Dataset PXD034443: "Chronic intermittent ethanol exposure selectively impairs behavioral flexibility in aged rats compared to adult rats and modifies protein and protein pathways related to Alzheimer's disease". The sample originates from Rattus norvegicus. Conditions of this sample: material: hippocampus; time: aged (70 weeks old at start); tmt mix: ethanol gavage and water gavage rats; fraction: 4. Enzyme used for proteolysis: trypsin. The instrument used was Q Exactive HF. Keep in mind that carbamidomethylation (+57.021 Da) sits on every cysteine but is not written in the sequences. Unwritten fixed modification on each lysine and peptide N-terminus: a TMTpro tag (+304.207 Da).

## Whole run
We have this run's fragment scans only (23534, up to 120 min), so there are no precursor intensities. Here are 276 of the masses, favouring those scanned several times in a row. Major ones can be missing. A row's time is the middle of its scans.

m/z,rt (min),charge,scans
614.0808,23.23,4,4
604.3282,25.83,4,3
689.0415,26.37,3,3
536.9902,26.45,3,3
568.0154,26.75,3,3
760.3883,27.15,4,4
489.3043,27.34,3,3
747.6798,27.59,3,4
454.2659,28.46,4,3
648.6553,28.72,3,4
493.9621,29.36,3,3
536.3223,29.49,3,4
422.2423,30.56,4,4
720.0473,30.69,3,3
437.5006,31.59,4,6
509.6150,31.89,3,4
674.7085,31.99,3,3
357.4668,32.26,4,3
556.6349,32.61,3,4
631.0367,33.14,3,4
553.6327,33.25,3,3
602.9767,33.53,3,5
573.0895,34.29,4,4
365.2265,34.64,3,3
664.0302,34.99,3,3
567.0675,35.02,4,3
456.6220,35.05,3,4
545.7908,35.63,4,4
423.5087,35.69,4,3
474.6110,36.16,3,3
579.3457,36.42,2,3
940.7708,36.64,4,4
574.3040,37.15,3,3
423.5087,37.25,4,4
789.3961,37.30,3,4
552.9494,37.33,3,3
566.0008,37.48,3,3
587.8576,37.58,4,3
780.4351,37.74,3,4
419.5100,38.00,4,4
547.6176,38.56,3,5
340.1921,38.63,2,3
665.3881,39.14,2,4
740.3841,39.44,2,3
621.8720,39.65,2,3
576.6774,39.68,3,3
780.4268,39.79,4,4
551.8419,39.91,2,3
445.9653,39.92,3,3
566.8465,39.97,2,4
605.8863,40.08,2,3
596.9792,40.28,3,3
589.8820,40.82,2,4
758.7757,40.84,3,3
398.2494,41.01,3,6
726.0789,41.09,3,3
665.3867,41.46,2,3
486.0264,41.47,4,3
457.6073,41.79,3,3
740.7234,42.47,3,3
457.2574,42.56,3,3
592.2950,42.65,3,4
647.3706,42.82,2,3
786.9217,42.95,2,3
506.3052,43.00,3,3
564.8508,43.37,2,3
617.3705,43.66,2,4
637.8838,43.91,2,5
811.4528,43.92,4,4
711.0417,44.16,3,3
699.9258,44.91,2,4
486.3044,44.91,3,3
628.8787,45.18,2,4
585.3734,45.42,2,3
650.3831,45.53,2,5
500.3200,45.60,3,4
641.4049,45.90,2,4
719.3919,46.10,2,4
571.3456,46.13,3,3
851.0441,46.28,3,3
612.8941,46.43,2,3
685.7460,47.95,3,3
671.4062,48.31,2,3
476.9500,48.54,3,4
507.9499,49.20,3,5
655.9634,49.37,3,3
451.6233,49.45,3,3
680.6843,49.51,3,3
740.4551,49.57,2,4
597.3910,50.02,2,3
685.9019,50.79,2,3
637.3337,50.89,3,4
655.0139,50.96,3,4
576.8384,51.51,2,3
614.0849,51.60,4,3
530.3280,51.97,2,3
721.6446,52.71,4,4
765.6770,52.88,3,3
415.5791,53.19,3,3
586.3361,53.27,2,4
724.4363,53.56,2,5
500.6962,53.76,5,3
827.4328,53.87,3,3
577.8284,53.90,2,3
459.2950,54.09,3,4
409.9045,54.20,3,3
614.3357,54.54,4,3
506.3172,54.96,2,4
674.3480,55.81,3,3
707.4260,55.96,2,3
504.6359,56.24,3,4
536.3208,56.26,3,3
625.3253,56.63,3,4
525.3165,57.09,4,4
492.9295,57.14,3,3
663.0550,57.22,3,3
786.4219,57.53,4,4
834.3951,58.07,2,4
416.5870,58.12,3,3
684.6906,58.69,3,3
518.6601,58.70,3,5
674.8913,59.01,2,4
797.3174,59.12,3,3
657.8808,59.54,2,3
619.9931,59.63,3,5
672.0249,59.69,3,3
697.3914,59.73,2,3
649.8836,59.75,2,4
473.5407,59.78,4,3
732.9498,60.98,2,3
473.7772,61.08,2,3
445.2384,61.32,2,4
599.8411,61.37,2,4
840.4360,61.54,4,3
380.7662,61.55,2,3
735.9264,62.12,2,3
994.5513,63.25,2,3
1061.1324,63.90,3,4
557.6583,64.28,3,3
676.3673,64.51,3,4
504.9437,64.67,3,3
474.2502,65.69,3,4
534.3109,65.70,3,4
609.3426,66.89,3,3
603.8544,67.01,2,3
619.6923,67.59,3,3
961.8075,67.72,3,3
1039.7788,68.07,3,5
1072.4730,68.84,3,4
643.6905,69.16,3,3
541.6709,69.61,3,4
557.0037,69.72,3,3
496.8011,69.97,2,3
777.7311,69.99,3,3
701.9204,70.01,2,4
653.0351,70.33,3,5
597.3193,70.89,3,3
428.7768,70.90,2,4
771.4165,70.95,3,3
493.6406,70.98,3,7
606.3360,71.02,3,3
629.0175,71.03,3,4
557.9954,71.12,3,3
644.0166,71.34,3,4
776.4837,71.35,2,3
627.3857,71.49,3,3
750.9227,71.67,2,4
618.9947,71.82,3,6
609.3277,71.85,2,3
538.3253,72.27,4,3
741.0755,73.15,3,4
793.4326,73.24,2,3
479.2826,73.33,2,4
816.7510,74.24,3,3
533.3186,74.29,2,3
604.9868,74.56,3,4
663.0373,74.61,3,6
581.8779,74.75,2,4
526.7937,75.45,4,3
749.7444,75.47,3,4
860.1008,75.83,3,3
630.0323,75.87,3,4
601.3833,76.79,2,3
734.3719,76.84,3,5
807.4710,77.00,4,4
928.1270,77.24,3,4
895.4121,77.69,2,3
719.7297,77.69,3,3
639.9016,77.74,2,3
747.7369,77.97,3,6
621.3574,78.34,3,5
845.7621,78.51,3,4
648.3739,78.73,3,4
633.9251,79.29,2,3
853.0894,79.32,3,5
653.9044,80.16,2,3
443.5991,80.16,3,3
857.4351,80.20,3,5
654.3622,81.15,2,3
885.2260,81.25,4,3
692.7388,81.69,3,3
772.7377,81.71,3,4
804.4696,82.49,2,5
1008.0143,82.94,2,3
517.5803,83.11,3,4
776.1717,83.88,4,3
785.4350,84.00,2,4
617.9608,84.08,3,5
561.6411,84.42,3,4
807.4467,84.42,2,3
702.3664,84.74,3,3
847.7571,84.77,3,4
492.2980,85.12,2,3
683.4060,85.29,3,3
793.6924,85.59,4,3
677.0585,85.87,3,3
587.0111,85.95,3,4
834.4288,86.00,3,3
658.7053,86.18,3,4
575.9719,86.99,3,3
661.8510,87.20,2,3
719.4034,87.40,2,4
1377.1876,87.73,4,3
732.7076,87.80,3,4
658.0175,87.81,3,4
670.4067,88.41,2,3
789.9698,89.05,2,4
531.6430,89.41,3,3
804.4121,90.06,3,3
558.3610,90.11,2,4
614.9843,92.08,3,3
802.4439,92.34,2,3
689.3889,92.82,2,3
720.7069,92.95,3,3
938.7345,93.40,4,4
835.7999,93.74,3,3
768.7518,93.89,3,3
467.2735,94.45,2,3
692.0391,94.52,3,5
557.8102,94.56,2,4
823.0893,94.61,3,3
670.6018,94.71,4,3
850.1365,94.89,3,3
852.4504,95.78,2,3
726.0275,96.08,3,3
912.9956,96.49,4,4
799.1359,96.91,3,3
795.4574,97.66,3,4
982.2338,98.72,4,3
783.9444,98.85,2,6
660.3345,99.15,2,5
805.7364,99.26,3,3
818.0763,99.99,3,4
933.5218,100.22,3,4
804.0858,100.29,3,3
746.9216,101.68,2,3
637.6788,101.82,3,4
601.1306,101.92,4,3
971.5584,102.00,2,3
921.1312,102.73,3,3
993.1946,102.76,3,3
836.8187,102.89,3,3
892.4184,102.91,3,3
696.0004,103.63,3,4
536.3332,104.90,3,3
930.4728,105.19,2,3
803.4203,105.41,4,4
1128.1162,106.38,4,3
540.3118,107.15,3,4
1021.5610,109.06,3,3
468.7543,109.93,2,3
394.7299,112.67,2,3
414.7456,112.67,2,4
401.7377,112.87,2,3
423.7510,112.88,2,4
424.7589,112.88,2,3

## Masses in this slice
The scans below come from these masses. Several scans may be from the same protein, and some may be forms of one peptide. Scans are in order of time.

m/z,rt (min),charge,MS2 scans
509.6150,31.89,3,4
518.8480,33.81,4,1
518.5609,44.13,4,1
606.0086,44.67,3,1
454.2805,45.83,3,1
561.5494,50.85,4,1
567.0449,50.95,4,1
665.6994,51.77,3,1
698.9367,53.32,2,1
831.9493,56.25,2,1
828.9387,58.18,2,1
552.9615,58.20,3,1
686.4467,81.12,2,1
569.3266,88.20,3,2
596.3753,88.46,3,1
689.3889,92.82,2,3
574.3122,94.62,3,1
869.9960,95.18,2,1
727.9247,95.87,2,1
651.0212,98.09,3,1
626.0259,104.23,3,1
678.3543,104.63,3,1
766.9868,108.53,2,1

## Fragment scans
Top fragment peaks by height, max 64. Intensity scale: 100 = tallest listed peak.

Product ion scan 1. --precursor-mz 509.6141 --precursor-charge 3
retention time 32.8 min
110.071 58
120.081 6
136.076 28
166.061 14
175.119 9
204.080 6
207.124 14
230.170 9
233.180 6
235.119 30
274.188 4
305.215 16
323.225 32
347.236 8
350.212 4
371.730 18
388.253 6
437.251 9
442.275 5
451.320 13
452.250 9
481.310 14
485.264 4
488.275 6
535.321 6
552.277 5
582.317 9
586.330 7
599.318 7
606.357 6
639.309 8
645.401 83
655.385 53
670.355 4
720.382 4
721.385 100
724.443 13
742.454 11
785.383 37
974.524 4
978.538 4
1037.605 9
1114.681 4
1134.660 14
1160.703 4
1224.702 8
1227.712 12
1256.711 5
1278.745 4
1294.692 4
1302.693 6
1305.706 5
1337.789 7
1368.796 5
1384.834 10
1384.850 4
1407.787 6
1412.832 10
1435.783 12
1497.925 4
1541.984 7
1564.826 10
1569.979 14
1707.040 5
Peak assignments: y1 +K 451.32, y3 +HG 645.40, y4 +P 742.45, y4++ 371.73, b1 +M(ox) 452.25, b2 +F 599.32, b3 +A 670.36, b4 +D 785.38, y4-H2O 724.44, b2-CH4SO 535.32, b3-CH4SO 606.36, b4-CH4SO 721.39, Imm-H 110.07, Imm-F 120.08, tag ion 305.22
Best match: M(ox)FADPHGK
Conf.: 99%

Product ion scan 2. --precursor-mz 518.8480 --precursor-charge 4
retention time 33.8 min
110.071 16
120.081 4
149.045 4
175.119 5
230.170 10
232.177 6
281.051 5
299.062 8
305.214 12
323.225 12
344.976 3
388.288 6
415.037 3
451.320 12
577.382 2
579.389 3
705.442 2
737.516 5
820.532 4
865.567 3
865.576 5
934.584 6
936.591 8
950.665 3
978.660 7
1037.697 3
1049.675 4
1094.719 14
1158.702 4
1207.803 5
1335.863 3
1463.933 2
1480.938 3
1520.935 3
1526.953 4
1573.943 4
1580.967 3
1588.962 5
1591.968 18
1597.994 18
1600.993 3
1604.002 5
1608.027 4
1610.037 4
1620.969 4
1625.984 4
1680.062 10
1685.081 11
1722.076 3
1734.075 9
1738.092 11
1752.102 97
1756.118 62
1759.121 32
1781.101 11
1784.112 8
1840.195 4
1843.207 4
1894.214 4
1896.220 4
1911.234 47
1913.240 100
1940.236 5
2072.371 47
Peak assignments: y1 +K 451.32, y4 +PGK 1037.70, y5 +G 1094.72, y6 +L 1207.80, y7 +Q 1335.86, b1 +K 737.52, b2 +Q 865.58, b3 +L 978.66, a3 950.67, parent 2072.37, tag ion 305.21
Best match: KQLGPGKK
Conf.: 90%

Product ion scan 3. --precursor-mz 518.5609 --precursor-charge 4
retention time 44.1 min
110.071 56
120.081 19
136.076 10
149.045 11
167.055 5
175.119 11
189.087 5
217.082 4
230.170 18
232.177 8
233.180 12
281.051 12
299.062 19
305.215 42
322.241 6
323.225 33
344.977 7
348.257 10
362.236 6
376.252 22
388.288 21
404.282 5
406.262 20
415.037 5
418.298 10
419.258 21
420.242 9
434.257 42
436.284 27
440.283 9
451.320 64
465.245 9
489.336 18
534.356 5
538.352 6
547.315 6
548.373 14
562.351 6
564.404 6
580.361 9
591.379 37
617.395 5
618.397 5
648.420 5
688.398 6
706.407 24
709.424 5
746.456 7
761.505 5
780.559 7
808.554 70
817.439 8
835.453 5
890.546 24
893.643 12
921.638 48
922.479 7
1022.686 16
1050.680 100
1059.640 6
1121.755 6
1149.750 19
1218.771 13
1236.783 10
Peak assignments: y1 +K 451.32, y2 +T(-h2o) 534.36, y3 +G 591.38, y4 +D 706.41, y5 +E 835.45, y6 +S 922.48, b1 +A 376.25, b2 +K 808.55, b3 +I 921.64, b4 +E 1050.68, b5 +V 1149.75, b6 +S 1236.78, y4-H2O 688.40, y5-H2O 817.44, b6-H2O 1218.77, a1 348.26, a2 780.56, a3 893.64, a4 1022.69, a5 1121.76, internal SE-CO 189.09, internal SE 217.08, tag ion 305.22
Best match: AKIEVSEDGT(-h2o)K
Conf.: 90%

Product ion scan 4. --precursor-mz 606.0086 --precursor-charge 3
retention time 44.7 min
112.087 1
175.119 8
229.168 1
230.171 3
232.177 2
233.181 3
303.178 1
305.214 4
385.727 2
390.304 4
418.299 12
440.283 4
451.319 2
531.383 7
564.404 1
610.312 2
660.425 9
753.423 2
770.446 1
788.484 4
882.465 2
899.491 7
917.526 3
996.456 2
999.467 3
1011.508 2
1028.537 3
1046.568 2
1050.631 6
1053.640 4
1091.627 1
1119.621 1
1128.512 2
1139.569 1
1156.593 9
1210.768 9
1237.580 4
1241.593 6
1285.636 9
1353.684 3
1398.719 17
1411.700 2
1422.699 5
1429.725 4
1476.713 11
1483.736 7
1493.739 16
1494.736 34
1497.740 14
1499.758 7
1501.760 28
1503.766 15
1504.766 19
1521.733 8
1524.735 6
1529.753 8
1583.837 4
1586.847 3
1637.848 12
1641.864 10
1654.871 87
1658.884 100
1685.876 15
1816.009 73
Peak assignments: y1 +K 451.32, y6 1028.54, y7 +Q 1156.59, y8 +E 1285.64, y9 +I 1398.72, b1 +L 418.30, b2 +I 531.38, b3 +E 660.43, b4 +Q 788.48, y6-NH3 1011.51, y7-NH3 1139.57, a1 390.30, parent 1816.01, tag ion 305.21
Best match: LIEQPELAS(ph)K
Conf.: 40%
Runners-up: other [60%]

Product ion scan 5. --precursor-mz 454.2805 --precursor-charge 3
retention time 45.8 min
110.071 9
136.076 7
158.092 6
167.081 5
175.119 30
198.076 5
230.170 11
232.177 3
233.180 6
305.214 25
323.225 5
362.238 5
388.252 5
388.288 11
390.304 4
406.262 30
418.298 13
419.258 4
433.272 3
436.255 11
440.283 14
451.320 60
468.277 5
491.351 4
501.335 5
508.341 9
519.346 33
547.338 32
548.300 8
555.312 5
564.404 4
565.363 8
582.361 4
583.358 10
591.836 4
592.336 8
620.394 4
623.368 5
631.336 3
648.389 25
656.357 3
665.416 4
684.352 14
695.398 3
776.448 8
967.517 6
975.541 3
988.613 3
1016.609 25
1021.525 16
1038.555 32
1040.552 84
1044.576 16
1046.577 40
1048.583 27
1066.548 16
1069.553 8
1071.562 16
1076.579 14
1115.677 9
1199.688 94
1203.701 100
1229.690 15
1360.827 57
Peak assignments: none
Best match: unassigned

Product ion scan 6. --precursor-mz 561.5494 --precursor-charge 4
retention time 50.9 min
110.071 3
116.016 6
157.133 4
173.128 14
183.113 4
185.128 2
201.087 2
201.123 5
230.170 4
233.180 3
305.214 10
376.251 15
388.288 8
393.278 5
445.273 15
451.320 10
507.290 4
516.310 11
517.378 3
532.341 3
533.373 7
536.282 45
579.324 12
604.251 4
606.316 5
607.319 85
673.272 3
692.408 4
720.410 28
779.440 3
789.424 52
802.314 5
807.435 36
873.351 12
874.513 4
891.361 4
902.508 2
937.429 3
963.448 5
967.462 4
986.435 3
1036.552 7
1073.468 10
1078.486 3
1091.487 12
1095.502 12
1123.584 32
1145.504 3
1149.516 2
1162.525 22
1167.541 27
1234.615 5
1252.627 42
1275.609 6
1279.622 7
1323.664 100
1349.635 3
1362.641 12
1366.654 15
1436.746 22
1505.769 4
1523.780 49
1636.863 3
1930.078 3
Peak assignments: y1 +K 451.32, y6 1036.55, y7 +S 1123.58, y8 +E 1252.63, y9 +A 1323.66, y10 +I 1436.75, y12 +LS 1636.86, b1 +A 376.25, b2 +C 536.28, b3 +A 607.32, b5 +LS 807.44, y8-H2O 1234.62, b5-H2O 789.42, b6-H2O 902.51, a3 579.32, a5 779.44, internal AL-CO 157.13, internal LS-CO 173.13, internal LS-H2O 183.11, internal AL 185.13, internal AE 201.09, internal LS 201.12, tag ion 305.21
Best match: ACALSIAESCRPGDK
Conf.: 99%

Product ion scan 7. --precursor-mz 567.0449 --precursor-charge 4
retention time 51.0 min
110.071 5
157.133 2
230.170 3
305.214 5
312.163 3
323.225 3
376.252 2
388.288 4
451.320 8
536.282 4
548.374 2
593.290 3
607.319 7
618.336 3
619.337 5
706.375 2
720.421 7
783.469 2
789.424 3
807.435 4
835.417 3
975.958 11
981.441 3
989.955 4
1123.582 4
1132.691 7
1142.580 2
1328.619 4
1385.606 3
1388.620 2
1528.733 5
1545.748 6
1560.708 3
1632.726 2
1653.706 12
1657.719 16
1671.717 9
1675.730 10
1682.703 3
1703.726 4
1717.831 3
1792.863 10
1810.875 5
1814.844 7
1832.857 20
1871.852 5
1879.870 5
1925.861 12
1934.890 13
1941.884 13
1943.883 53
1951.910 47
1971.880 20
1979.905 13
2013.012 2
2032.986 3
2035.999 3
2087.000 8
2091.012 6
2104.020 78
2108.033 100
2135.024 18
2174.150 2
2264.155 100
Peak assignments: y1 +K 451.32, y4 +PGD 720.42, y7 +SCR 1123.58, b1 +A 376.25, b2 +C 536.28, b3 +A 607.32, b5 +LS 807.44, b8 +IAE(na) 1142.58, b11 +SCR 1545.75, b14 +PGD 1814.84, y9-NH3 1328.62, b5-H2O 789.42, tag ion 305.21
Best match: ACALSIAESCRPGDK plus a sodium ion in place of a proton (+21.982 Da), site not determined
Conf.: 40%
Runners-up: other [60%]

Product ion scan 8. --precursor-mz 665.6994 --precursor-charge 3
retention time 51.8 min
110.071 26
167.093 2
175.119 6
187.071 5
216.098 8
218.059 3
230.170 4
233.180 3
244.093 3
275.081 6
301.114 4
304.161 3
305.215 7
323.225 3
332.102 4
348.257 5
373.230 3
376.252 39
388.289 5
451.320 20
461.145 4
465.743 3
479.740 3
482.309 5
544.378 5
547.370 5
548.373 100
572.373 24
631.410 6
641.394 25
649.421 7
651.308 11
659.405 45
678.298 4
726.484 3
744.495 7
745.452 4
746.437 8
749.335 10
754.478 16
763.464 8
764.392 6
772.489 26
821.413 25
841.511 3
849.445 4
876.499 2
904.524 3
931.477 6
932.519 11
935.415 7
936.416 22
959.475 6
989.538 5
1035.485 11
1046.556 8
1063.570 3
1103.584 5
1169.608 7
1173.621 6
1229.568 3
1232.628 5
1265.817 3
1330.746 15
Peak assignments: y1 +K 451.32, y2 +P 548.37, y3 +T 649.42, y4 +N 763.46, y8 1063.57, b1 +A 376.25, b3 +PV 572.37, b4 +S 659.41, b5 +I 772.49, b6 +C 932.52, b7 +G 989.54, b8 +G 1046.56, b9 +G 1103.58, b10 +E 1232.63, y3-H2O 631.41, y4-H2O 745.45, y4-NH3 746.44, y4-H2O++ 373.23, b4-H2O 641.39, b5-H2O 754.48, a1 348.26, a3 544.38, a5 744.50, a6 904.52, internal GE 187.07, internal NT 216.10, internal CG 218.06, internal EN 244.09, internal CGG 275.08, internal GEN 301.11, internal CGGG 332.10, tag ion 305.22
Best match: APVSICGGGENTPK
Conf.: 99%
Apparently also in the isolation window: ACDLGHVWACANASR, charge 3, m/z 664.66; its peaks: y1 175.12, b3 651.31, y6 678.30, y7 749.34, b4 764.39, b5 821.41, y8 935.42

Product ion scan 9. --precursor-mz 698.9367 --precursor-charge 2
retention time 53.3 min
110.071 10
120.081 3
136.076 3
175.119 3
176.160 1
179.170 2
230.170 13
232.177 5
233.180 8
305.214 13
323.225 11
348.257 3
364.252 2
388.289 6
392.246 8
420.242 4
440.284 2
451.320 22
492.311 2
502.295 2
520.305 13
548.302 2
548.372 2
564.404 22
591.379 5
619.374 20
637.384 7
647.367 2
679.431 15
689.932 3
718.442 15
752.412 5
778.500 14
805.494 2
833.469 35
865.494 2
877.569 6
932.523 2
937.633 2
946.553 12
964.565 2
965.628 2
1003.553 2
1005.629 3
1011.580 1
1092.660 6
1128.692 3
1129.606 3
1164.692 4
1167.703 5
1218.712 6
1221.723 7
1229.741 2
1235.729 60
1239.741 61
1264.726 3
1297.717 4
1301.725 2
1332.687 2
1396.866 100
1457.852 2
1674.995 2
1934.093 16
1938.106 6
Peak assignments: y1 +K 451.32, y2 +L 564.40, y3 +D 679.43, y4 +V 778.50, y5 +V 877.57, y6 +Q 1005.63, b1 +S 392.25, b2 +Q 520.31, b3 +V 619.37, b4 +V 718.44, b5 +D 833.47, b6 +L 946.55, b2-H2O 502.30, a1 364.25, a2 492.31, a3 591.38, parent-H2O++ 689.93, parent 1396.87, tag ion 305.21
Best match: SQVVDLK
Conf.: 99%

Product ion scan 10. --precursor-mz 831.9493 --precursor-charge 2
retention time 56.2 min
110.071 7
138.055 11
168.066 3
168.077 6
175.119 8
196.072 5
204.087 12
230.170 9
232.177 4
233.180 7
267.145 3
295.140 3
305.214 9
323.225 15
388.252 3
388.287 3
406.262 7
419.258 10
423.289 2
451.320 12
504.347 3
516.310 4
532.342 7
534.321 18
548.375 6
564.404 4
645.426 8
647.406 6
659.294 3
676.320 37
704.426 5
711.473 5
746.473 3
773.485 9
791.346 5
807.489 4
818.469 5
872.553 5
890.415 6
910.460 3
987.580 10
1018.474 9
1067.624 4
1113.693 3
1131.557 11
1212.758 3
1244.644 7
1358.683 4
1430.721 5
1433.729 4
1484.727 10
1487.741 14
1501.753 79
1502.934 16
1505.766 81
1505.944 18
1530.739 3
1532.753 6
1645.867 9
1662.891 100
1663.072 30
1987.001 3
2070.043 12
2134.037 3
Peak assignments: y1 +R 175.12, y5 676.32, y6 +D 791.35, y7 +V 890.42, y8 +Q 1018.47, y9 +L 1131.56, y10 +L 1244.64, b1 +N 419.26, b2 +L 532.34, b3 +L 645.43, b4 +Q 773.49, b5 +V 872.55, b6 +D 987.58, y5-NH3 659.29, a2 504.35, parent 1662.89, tag ion 305.21
Best match: NLLQVDQNCVR
Conf.: 99%

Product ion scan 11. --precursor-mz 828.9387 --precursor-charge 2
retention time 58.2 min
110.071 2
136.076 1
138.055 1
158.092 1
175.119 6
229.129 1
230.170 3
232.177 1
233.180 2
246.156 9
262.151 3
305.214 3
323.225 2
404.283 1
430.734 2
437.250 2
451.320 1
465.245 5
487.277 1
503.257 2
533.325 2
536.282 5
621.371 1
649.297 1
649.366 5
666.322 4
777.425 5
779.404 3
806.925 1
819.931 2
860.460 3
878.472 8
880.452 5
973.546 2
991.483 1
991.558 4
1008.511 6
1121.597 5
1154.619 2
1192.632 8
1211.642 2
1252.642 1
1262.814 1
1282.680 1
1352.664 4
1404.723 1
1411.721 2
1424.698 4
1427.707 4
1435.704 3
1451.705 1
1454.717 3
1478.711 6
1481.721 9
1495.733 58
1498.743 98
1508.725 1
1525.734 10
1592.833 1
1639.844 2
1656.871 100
Peak assignments: y1 +R 175.12, y2 +A 246.16, y5 +GAE 503.26, y6 +Y 666.32, y7 +I 779.40, y8 +T 880.45, y9 +Q 1008.51, y10 +L 1121.60, y11 +A 1192.63, b1 +C 465.25, b2 +A 536.28, b3 +L 649.37, b4 +Q 777.43, b5 +T 878.47, b6 +I 991.56, b7 +Y 1154.62, b8 +G 1211.64, b9 +A 1282.68, b10 +E 1411.72, y1-NH3 158.09, y2-NH3 229.13, y6-NH3 649.30, y9-NH3 991.48, b5-H2O 860.46, b6-H2O 973.55, a1 437.25, a3 621.37, parent-H2O++ 819.93, parent 1656.87, Imm-Y 136.08, tag ion 305.21
Best match: CALQTIYGAEAR
Conf.: 99%

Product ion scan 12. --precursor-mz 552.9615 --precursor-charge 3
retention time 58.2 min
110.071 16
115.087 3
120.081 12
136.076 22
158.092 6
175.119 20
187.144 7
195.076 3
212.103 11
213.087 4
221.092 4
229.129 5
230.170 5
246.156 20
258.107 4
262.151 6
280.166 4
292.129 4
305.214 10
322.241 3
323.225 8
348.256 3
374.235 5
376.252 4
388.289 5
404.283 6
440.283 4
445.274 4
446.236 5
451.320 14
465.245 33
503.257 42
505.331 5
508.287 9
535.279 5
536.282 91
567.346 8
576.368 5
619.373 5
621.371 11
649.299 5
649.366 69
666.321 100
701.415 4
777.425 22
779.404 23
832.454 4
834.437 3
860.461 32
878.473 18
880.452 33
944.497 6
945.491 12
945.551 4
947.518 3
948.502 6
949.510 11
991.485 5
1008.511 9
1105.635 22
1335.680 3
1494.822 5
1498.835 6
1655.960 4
Same neutral mass as scan 11, in a different charge state and at about the same time. Recurring here: scan 11's b5, y1, y2, y5, y6, y7, y8 and y9.
Peak assignments: y1 +R 175.12, y2 +A 246.16, y4 +AE 446.24, y5 +G 503.26, y6 +Y 666.32, y7 +I 779.40, y8 +T 880.45, y9 +Q 1008.51, b1 +C 465.25, b2 +A 536.28, b3 +L 649.37, b4 +Q 777.43, b5 +T 878.47, y1-NH3 158.09, y2-NH3 229.13, y6-NH3 649.30, y9-NH3 991.49, b5-H2O 860.46, a2 508.29, a3 621.37, internal YG 221.09, internal GAE 258.11, internal YGA 292.13, Imm-Y 136.08, tag ion 305.21
Best match: CALQTIYGAEAR
Conf.: 99%

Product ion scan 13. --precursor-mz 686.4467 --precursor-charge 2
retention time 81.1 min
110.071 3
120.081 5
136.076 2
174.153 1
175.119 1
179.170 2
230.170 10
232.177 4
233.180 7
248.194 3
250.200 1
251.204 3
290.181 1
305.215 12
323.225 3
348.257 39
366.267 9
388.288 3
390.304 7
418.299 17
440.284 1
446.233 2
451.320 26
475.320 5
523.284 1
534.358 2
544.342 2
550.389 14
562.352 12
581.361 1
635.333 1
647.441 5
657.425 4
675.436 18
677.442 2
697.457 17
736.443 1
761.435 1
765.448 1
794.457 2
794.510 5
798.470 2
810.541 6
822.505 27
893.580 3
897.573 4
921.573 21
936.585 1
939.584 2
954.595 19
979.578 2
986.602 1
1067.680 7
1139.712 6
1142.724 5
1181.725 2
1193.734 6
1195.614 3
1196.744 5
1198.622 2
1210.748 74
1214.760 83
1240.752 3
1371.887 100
Peak assignments: y1 +K 451.32, y2 +V 550.39, y3 +F 697.46, y4 +L 810.54, y5 +S 897.57, y6 +G 954.60, b1 +L 418.30, b2 +G 475.32, b3 +S 562.35, b4 +L 675.44, b5 +F 822.51, b6 +V 921.57, y5-H2O++ 440.28, y6-H2O 936.59, b3-H2O 544.34, b4-H2O 657.43, a1 390.30, a3 534.36, a4 647.44, a5 794.51, a6 893.58, parent-H2O++ 677.44, parent 1371.89, Imm-F 120.08, tag ion 305.22
Best match: LGSLFVK
Conf.: 99%

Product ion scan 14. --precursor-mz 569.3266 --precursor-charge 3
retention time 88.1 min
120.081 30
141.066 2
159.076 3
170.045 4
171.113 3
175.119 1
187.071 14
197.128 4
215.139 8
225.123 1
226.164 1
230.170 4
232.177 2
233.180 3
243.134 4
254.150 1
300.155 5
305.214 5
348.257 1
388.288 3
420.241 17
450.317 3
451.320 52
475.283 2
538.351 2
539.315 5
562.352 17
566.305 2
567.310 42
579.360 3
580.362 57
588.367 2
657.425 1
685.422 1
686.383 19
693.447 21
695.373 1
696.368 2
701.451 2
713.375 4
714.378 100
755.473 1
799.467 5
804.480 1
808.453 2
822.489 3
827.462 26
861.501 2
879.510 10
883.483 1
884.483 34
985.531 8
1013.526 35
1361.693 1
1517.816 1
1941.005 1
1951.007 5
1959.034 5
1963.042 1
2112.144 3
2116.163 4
Peak assignments: y1 +K 451.32, y1++ 226.16, y2 +E 580.36, y3 +L 693.45, y4 +E 822.49, y5 +G 879.51, b1 +D 420.24, b2 +F 567.31, b3 +F 714.38, b4 +L 827.46, b5 +G 884.48, b6 +E 1013.53, y2-H2O 562.35, y4-H2O 804.48, y5-H2O 861.50, b3-H2O 696.37, a2 539.32, a3 686.38, a4 799.47, a6 985.53, internal GE-CO 159.08, internal LG 171.11, internal GE 187.07, internal EL-CO 215.14, internal EL-H2O 225.12, internal EL 243.13, internal LGE 300.16, Imm-F 120.08, tag ion 305.21
Best match: DFFLGELEK
Conf.: 99%

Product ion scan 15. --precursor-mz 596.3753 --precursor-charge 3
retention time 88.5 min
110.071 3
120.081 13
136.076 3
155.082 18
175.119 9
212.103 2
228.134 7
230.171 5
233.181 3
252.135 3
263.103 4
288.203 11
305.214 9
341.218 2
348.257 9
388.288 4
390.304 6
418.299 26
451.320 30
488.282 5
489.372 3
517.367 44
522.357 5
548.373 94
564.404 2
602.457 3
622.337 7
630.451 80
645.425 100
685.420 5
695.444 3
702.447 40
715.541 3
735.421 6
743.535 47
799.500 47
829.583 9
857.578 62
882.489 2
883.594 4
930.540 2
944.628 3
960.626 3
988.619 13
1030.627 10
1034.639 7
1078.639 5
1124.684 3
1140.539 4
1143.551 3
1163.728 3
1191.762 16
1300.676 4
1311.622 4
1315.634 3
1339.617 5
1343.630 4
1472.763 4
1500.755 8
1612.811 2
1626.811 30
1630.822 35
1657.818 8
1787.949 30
Peak assignments: y1 +K 451.32, y2 +P 548.37, y3 +P 645.43, y4 +G 702.45, y5 +P 799.50, y6 +M 930.54, y10++ 685.42, b1 +L 418.30, b2 +V 517.37, b3 +L 630.45, b4 +L 743.54, b5 +N 857.58, b6 +M 988.62, b8-H2O 1124.68, a1 390.30, a2 489.37, a3 602.46, a4 715.54, a5 829.58, a6 960.63, internal PG 155.08, internal LN 228.13, internal PGP 252.14, internal LLN 341.22, tag ion 305.21
Best match: LVLLNMPGPPK
Conf.: 99%

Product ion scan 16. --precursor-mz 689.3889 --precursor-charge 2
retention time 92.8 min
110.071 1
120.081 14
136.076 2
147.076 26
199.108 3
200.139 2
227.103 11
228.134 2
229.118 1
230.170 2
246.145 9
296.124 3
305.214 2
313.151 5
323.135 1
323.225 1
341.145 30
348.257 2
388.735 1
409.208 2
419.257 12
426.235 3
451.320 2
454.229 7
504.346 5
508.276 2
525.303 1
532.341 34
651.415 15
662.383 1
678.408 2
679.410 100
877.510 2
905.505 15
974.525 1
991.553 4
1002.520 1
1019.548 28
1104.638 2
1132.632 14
Peak assignments: y1 +Q 147.08, y2 +V 246.15, b1 +N 419.26, b2 +L 532.34, b3 +F 679.41, b5 +PE 905.51, b6 +N 1019.55, b7 +L 1132.63, y2-H2O 228.13, y2-NH3 229.12, b3-NH3 662.38, b6-NH3 1002.52, a2 504.35, a3 651.42, a5 877.51, a6 991.55, a7 1104.64, internal PE-CO 199.11, internal PE 227.10, internal PEN-H2O 323.14, internal PEN 341.15, internal PENL 454.23, Imm-F 120.08, tag ion 305.21
Best match: NLFPENLVQ
Conf.: 99%

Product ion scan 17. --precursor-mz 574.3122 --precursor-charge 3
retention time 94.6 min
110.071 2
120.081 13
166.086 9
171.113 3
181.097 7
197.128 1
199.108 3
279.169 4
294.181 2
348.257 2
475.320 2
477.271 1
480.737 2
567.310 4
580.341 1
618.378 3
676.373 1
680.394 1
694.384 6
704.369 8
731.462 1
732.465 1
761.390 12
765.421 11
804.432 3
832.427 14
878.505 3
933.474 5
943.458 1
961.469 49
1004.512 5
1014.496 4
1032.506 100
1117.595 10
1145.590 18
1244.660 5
Peak assignments: y1 +F 166.09, y2 +L 279.17, y4 +PT 477.27, b2 +FD 567.31, b3 +H 704.37, b4 +G 761.39, b5 +A 832.43, b6 +E 961.47, b7 +A 1032.51, b8 +I 1145.59, b9 +V 1244.66, b6-H2O 943.46, b7-H2O 1014.50, a3 676.37, a5 804.43, a6 933.47, a7 1004.51, a8 1117.60, internal PT-CO 171.11, internal PT-H2O 181.10, internal VP 197.13, internal PT 199.11, Imm-H 110.07, Imm-F 120.08
Best match: FDHGAEAIVPTLF
Conf.: 99%

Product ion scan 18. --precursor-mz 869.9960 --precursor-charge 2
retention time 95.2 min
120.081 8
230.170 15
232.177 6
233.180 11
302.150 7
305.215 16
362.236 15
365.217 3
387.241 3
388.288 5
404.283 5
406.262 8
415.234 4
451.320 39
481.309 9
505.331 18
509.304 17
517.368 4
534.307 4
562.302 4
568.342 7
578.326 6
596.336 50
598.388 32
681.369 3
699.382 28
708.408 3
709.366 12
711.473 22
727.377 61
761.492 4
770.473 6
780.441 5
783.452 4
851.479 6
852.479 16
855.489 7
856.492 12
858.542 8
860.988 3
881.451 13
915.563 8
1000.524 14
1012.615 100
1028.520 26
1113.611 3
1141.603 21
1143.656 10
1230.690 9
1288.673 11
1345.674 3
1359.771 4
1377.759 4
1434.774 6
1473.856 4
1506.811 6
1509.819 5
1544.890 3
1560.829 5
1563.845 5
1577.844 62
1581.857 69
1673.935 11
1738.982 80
Peak assignments: y1 +K 451.32, y2 +F 598.39, y3 +L 711.47, y4 +F 858.54, y5 +G 915.56, y6 +P 1012.62, y7 +M 1143.66, y8 +S 1230.69, y9 +F 1377.76, b1 +G 362.24, b2 +F 509.30, b3 +S 596.34, b4 +M 727.38, b6 +PG 881.45, b7 +F 1028.52, b8 +L 1141.60, b9 +F 1288.67, b3-H2O 578.33, b4-H2O 709.37, a2 481.31, a3 568.34, a4 699.38, a7 1000.52, a8 1113.61, parent-H2O++ 860.99, parent 1738.98, internal PGF 302.15, internal PGFL 415.23, internal PGFLF 562.30, Imm-F 120.08, tag ion 305.22
Best match: GFSMPGFLFK
Conf.: 99%

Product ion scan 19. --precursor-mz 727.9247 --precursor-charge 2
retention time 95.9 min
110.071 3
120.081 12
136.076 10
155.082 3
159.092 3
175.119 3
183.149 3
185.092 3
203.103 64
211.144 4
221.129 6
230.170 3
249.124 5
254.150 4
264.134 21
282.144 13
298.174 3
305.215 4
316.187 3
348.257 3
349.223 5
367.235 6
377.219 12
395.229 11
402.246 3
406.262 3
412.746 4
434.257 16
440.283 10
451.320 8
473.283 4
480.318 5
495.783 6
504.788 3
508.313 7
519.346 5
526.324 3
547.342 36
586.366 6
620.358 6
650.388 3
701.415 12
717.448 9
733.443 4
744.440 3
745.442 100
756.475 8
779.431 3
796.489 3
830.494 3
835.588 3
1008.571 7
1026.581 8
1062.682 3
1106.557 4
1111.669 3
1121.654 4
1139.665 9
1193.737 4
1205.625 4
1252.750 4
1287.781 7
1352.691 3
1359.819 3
Peak assignments: y2 +PS 203.10, y3 +L 316.19, b1 +E 434.26, b2 +L 547.34, b4 +PT 745.44, b7 +PPS 1026.58, b8 +L 1139.67, b9 +L 1252.75, y2-H2O 185.09, y3-H2O 298.17, b7-H2O 1008.57, b8-H2O 1121.65, a1 406.26, a2 519.35, a4 717.45, a8 1111.67, internal LP-CO 183.15, internal LP 211.14, internal PPS-H2O 264.13, internal PPS 282.14, internal PPSL 395.23, internal PPSLL 508.31, tag ion 305.22
Best match: ELPTPPSLLPS
Conf.: 99%

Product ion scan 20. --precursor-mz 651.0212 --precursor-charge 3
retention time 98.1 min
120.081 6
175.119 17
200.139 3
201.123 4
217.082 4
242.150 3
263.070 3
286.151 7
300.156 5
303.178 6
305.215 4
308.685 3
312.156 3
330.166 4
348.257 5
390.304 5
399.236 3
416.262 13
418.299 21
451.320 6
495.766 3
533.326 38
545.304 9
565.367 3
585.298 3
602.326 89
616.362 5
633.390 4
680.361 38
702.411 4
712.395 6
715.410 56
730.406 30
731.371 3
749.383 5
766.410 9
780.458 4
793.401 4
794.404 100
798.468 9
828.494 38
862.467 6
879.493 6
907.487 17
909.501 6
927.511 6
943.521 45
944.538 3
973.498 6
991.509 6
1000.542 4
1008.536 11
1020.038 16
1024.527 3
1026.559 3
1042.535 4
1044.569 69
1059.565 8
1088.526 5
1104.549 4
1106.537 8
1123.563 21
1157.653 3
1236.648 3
Peak assignments: y1 +R 175.12, y2 +Q 303.18, y3 +L 416.26, y4 +E 545.30, y5 +G 602.33, y6 +L 715.41, y7 +L 828.49, y8 +D 943.52, y9 +T 1044.57, y10 +L 1157.65, b1 +I 418.30, b2 +D 533.33, b3 +M(ox) 680.36, b4 +N 794.40, b5 +L 907.49, b6 +T 1008.54, b7 +D 1123.56, b8 +L 1236.65, y2-NH3 286.15, y3-NH3 399.24, y5-NH3 585.30, y9-H2O 1026.56, b3-CH4SO 616.36, b4-CH4SO 730.41, b6-CH4SO 944.54, b6-NH3 991.51, b7-CH4SO 1059.57, b7-NH3 1106.54, a1 390.30, a4 766.41, a5 879.49, internal TD 217.08, internal LQ 242.15, internal DM(ox) 263.07, internal LGE 300.16, internal LTD-H2O 312.16, internal LTD 330.17, tag ion 305.22
Best match: IDM(ox)NLTDLLGELQR
Conf.: 99%

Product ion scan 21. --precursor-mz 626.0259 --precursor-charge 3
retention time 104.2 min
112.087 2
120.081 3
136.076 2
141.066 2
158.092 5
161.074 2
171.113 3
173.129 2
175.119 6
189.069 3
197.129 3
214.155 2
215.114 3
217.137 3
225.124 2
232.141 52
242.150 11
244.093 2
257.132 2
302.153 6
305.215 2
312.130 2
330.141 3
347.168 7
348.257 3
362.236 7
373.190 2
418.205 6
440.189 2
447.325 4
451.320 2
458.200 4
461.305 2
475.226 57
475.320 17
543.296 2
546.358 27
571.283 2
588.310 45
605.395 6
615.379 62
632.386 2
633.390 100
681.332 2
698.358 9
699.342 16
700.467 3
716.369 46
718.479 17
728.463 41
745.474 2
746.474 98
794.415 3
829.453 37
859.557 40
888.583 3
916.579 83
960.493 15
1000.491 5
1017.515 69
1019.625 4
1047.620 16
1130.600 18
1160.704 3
Peak assignments: y1 +R 175.12, y2 +G 232.14, y3 +D 347.17, y4 +A 418.21, y5 +G 475.23, y6 +L 588.31, y7 +Q 716.37, y8 +L 829.45, y9 +M 960.49, y10 +G 1017.52, y11 +L 1130.60, b1 +G 362.24, b2 +I 475.32, b3 +A 546.36, b4 +S 633.39, b5 +I 746.47, b6 +L 859.56, b7 +G 916.58, b8 +M 1047.62, b9 +L 1160.70, y1-NH3 158.09, y2-NH3 215.11, y3-NH3 330.14, y5-NH3 458.20, y6-NH3 571.28, y7-H2O 698.36, y7-NH3 699.34, y10-NH3 1000.49, b4-H2O 615.38, b5-H2O 728.46, a2 447.33, a4 605.40, a5 718.48, a7 888.58, a8 1019.63, internal GM-CO 161.07, internal LG 171.11, internal GM 189.07, internal LQ-CO 214.16, internal LQ 242.15, internal GAD 244.09, internal LGM 302.15, internal MLQ 373.19, Imm-R-NH3 112.09, tag ion 305.22
Best match: GIASILGMLQLGADGR
Conf.: 99%

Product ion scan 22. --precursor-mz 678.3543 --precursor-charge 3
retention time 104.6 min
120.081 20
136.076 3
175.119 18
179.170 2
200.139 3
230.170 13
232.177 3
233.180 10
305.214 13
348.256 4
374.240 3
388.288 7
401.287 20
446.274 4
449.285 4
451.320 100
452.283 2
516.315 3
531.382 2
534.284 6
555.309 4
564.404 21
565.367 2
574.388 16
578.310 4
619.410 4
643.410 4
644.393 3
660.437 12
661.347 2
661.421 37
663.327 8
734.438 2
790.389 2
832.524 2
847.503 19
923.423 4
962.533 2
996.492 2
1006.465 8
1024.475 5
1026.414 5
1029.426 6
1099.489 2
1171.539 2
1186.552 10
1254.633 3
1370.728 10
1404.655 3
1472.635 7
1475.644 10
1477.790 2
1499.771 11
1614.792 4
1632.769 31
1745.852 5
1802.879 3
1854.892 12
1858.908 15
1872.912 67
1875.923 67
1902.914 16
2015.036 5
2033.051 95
Peak assignments: y1 +R 175.12, y3 +LI 401.29, y4 +D 516.32, y7 +AFL 847.50, y12 1370.73, y13 +E 1499.77, y14 +D 1614.79, b2 +ND 534.28, b3 +E 663.33, b8 1186.55, b10 +AF 1404.66, b12 +LD 1632.77, b13 +L 1745.85, y11-NH3 1254.63, parent 2033.05, Imm-F 120.08, tag ion 305.21
Best match: NDEVSSLDAFLDLIR plus a sodium ion in place of a proton (+21.982 Da), site not determined
Conf.: 90%

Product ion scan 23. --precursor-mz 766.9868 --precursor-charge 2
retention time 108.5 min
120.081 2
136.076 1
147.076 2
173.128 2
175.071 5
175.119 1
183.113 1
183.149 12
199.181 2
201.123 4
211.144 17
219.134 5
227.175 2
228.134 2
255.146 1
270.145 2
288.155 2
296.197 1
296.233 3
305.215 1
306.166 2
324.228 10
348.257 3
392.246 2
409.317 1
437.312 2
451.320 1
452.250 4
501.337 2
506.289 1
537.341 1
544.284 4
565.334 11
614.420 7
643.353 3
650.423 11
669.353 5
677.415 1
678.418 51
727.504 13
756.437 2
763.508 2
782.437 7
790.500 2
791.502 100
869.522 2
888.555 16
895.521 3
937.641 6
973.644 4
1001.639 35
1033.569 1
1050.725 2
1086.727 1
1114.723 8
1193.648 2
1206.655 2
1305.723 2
Peak assignments: y2 +SL 219.13, y3 +S 306.17, b1 +M(ox) 452.25, b2 +L 565.33, b3 +I 678.42, b4 +L 791.50, b5 +P 888.56, b6 +L 1001.64, b7 +I 1114.72, y2-H2O 201.12, y3-H2O 288.16, b2-CH4SO 501.34, b3-CH4SO 614.42, b4-CH4SO 727.50, b6-CH4SO 937.64, b7-CH4SO 1050.73, a2 537.34, a3 650.42, a4 763.51, a6 973.64, a7 1086.73, internal SS-CO 147.08, internal SS 175.07, internal LP-CO 183.15, internal LI-CO 199.18, internal LP 211.14, internal LI 227.18, internal ILP 324.23, internal LILP 437.31, tag ion 305.22
Best match: M(ox)LILPLIISSL
Conf.: 99%

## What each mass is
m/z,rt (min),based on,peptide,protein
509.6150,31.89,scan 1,M(ox)FADPHGK,Clasp2
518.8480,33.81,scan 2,KQLGPGKK,Slc1a2
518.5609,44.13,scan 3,AKIEVSEDGT(-h2o)K,Serpine2
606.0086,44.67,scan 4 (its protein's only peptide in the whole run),LIEQPELAS(ph)K (only a guess),"Dhfr, if the peptide is right (rests on one peptide)"
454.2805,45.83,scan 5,unlabelled,-
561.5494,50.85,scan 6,ACALSIAESCRPGDK,Sdha
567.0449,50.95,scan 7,ACALSIAESCRPGDK with a sodium ion in place of a proton (+21.982 Da) (unlocalised) (only a guess),"Sdha, if the peptide is right"
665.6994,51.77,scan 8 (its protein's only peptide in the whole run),APVSICGGGENTPK,Pja1 (rests on one peptide)
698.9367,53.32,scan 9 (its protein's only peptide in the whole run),SQVVDLK,Fbxo44 (rests on one peptide)
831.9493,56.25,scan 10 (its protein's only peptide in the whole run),NLLQVDQNCVR,Uvrag (rests on one peptide)
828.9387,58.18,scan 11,CALQTIYGAEAR,Sdha
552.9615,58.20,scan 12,CALQTIYGAEAR,Sdha
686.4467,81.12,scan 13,LGSLFVK,Trio
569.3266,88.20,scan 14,DFFLGELEK,Trio
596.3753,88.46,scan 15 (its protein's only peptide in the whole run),LVLLNMPGPPK,Slc12a7 (or a close relative) (rests on one peptide)
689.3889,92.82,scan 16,NLFPENLVQ,Slc1a2
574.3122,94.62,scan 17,FDHGAEAIVPTLF,Clasp2
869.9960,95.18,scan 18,GFSMPGFLFK,Trio
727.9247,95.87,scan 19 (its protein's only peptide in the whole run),ELPTPPSLLPS,R3hcc1 (rests on one peptide)
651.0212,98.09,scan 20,IDM(ox)NLTDLLGELQR,Sec23a
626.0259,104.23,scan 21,GIASILGMLQLGADGR,Serpine2
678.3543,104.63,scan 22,"NDEVSSLDAFLDLIR and a sodium ion in place of a proton (+21.982 Da), position not fixed by the fragments",Slc1a2
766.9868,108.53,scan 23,M(ox)LILPLIISSL,Slc1a2

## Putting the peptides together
- Scans 1 and 17: 2 peptides of CLIP-associating protein 2 (Clasp2, Q99JD4). These scans cover residues 177-189 and 695-702 of its 1286 residues.
- Scans 2, 16, 22 and 23: 4 peptides of Excitatory amino acid transporter 2 (Slc1a2, P31596). These scans cover residues 91-101 and 151-182 of its 573 residues.
- Scans 3 and 21: 2 peptides of Glia-derived nexin (Serpine2, P07092). These scans cover residues 57-72 and 342-352 of its 397 residues.
- Scans 6, 11 and 12: 2 peptides of Succinate dehydrogenase [ubiquinone] flavoprotein subunit, mitochondrial (Sdha, Q920L2). These scans cover residues 458-472 and 566-577 of its 656 residues. Scan 7 may belong here too.
- Scans 13, 14 and 18: 3 peptides of Triple functional domain protein (Trio, F1M0Z1). These scans cover residues 2029-2037, 2045-2051 and 2207-2216 of its 3100 residues.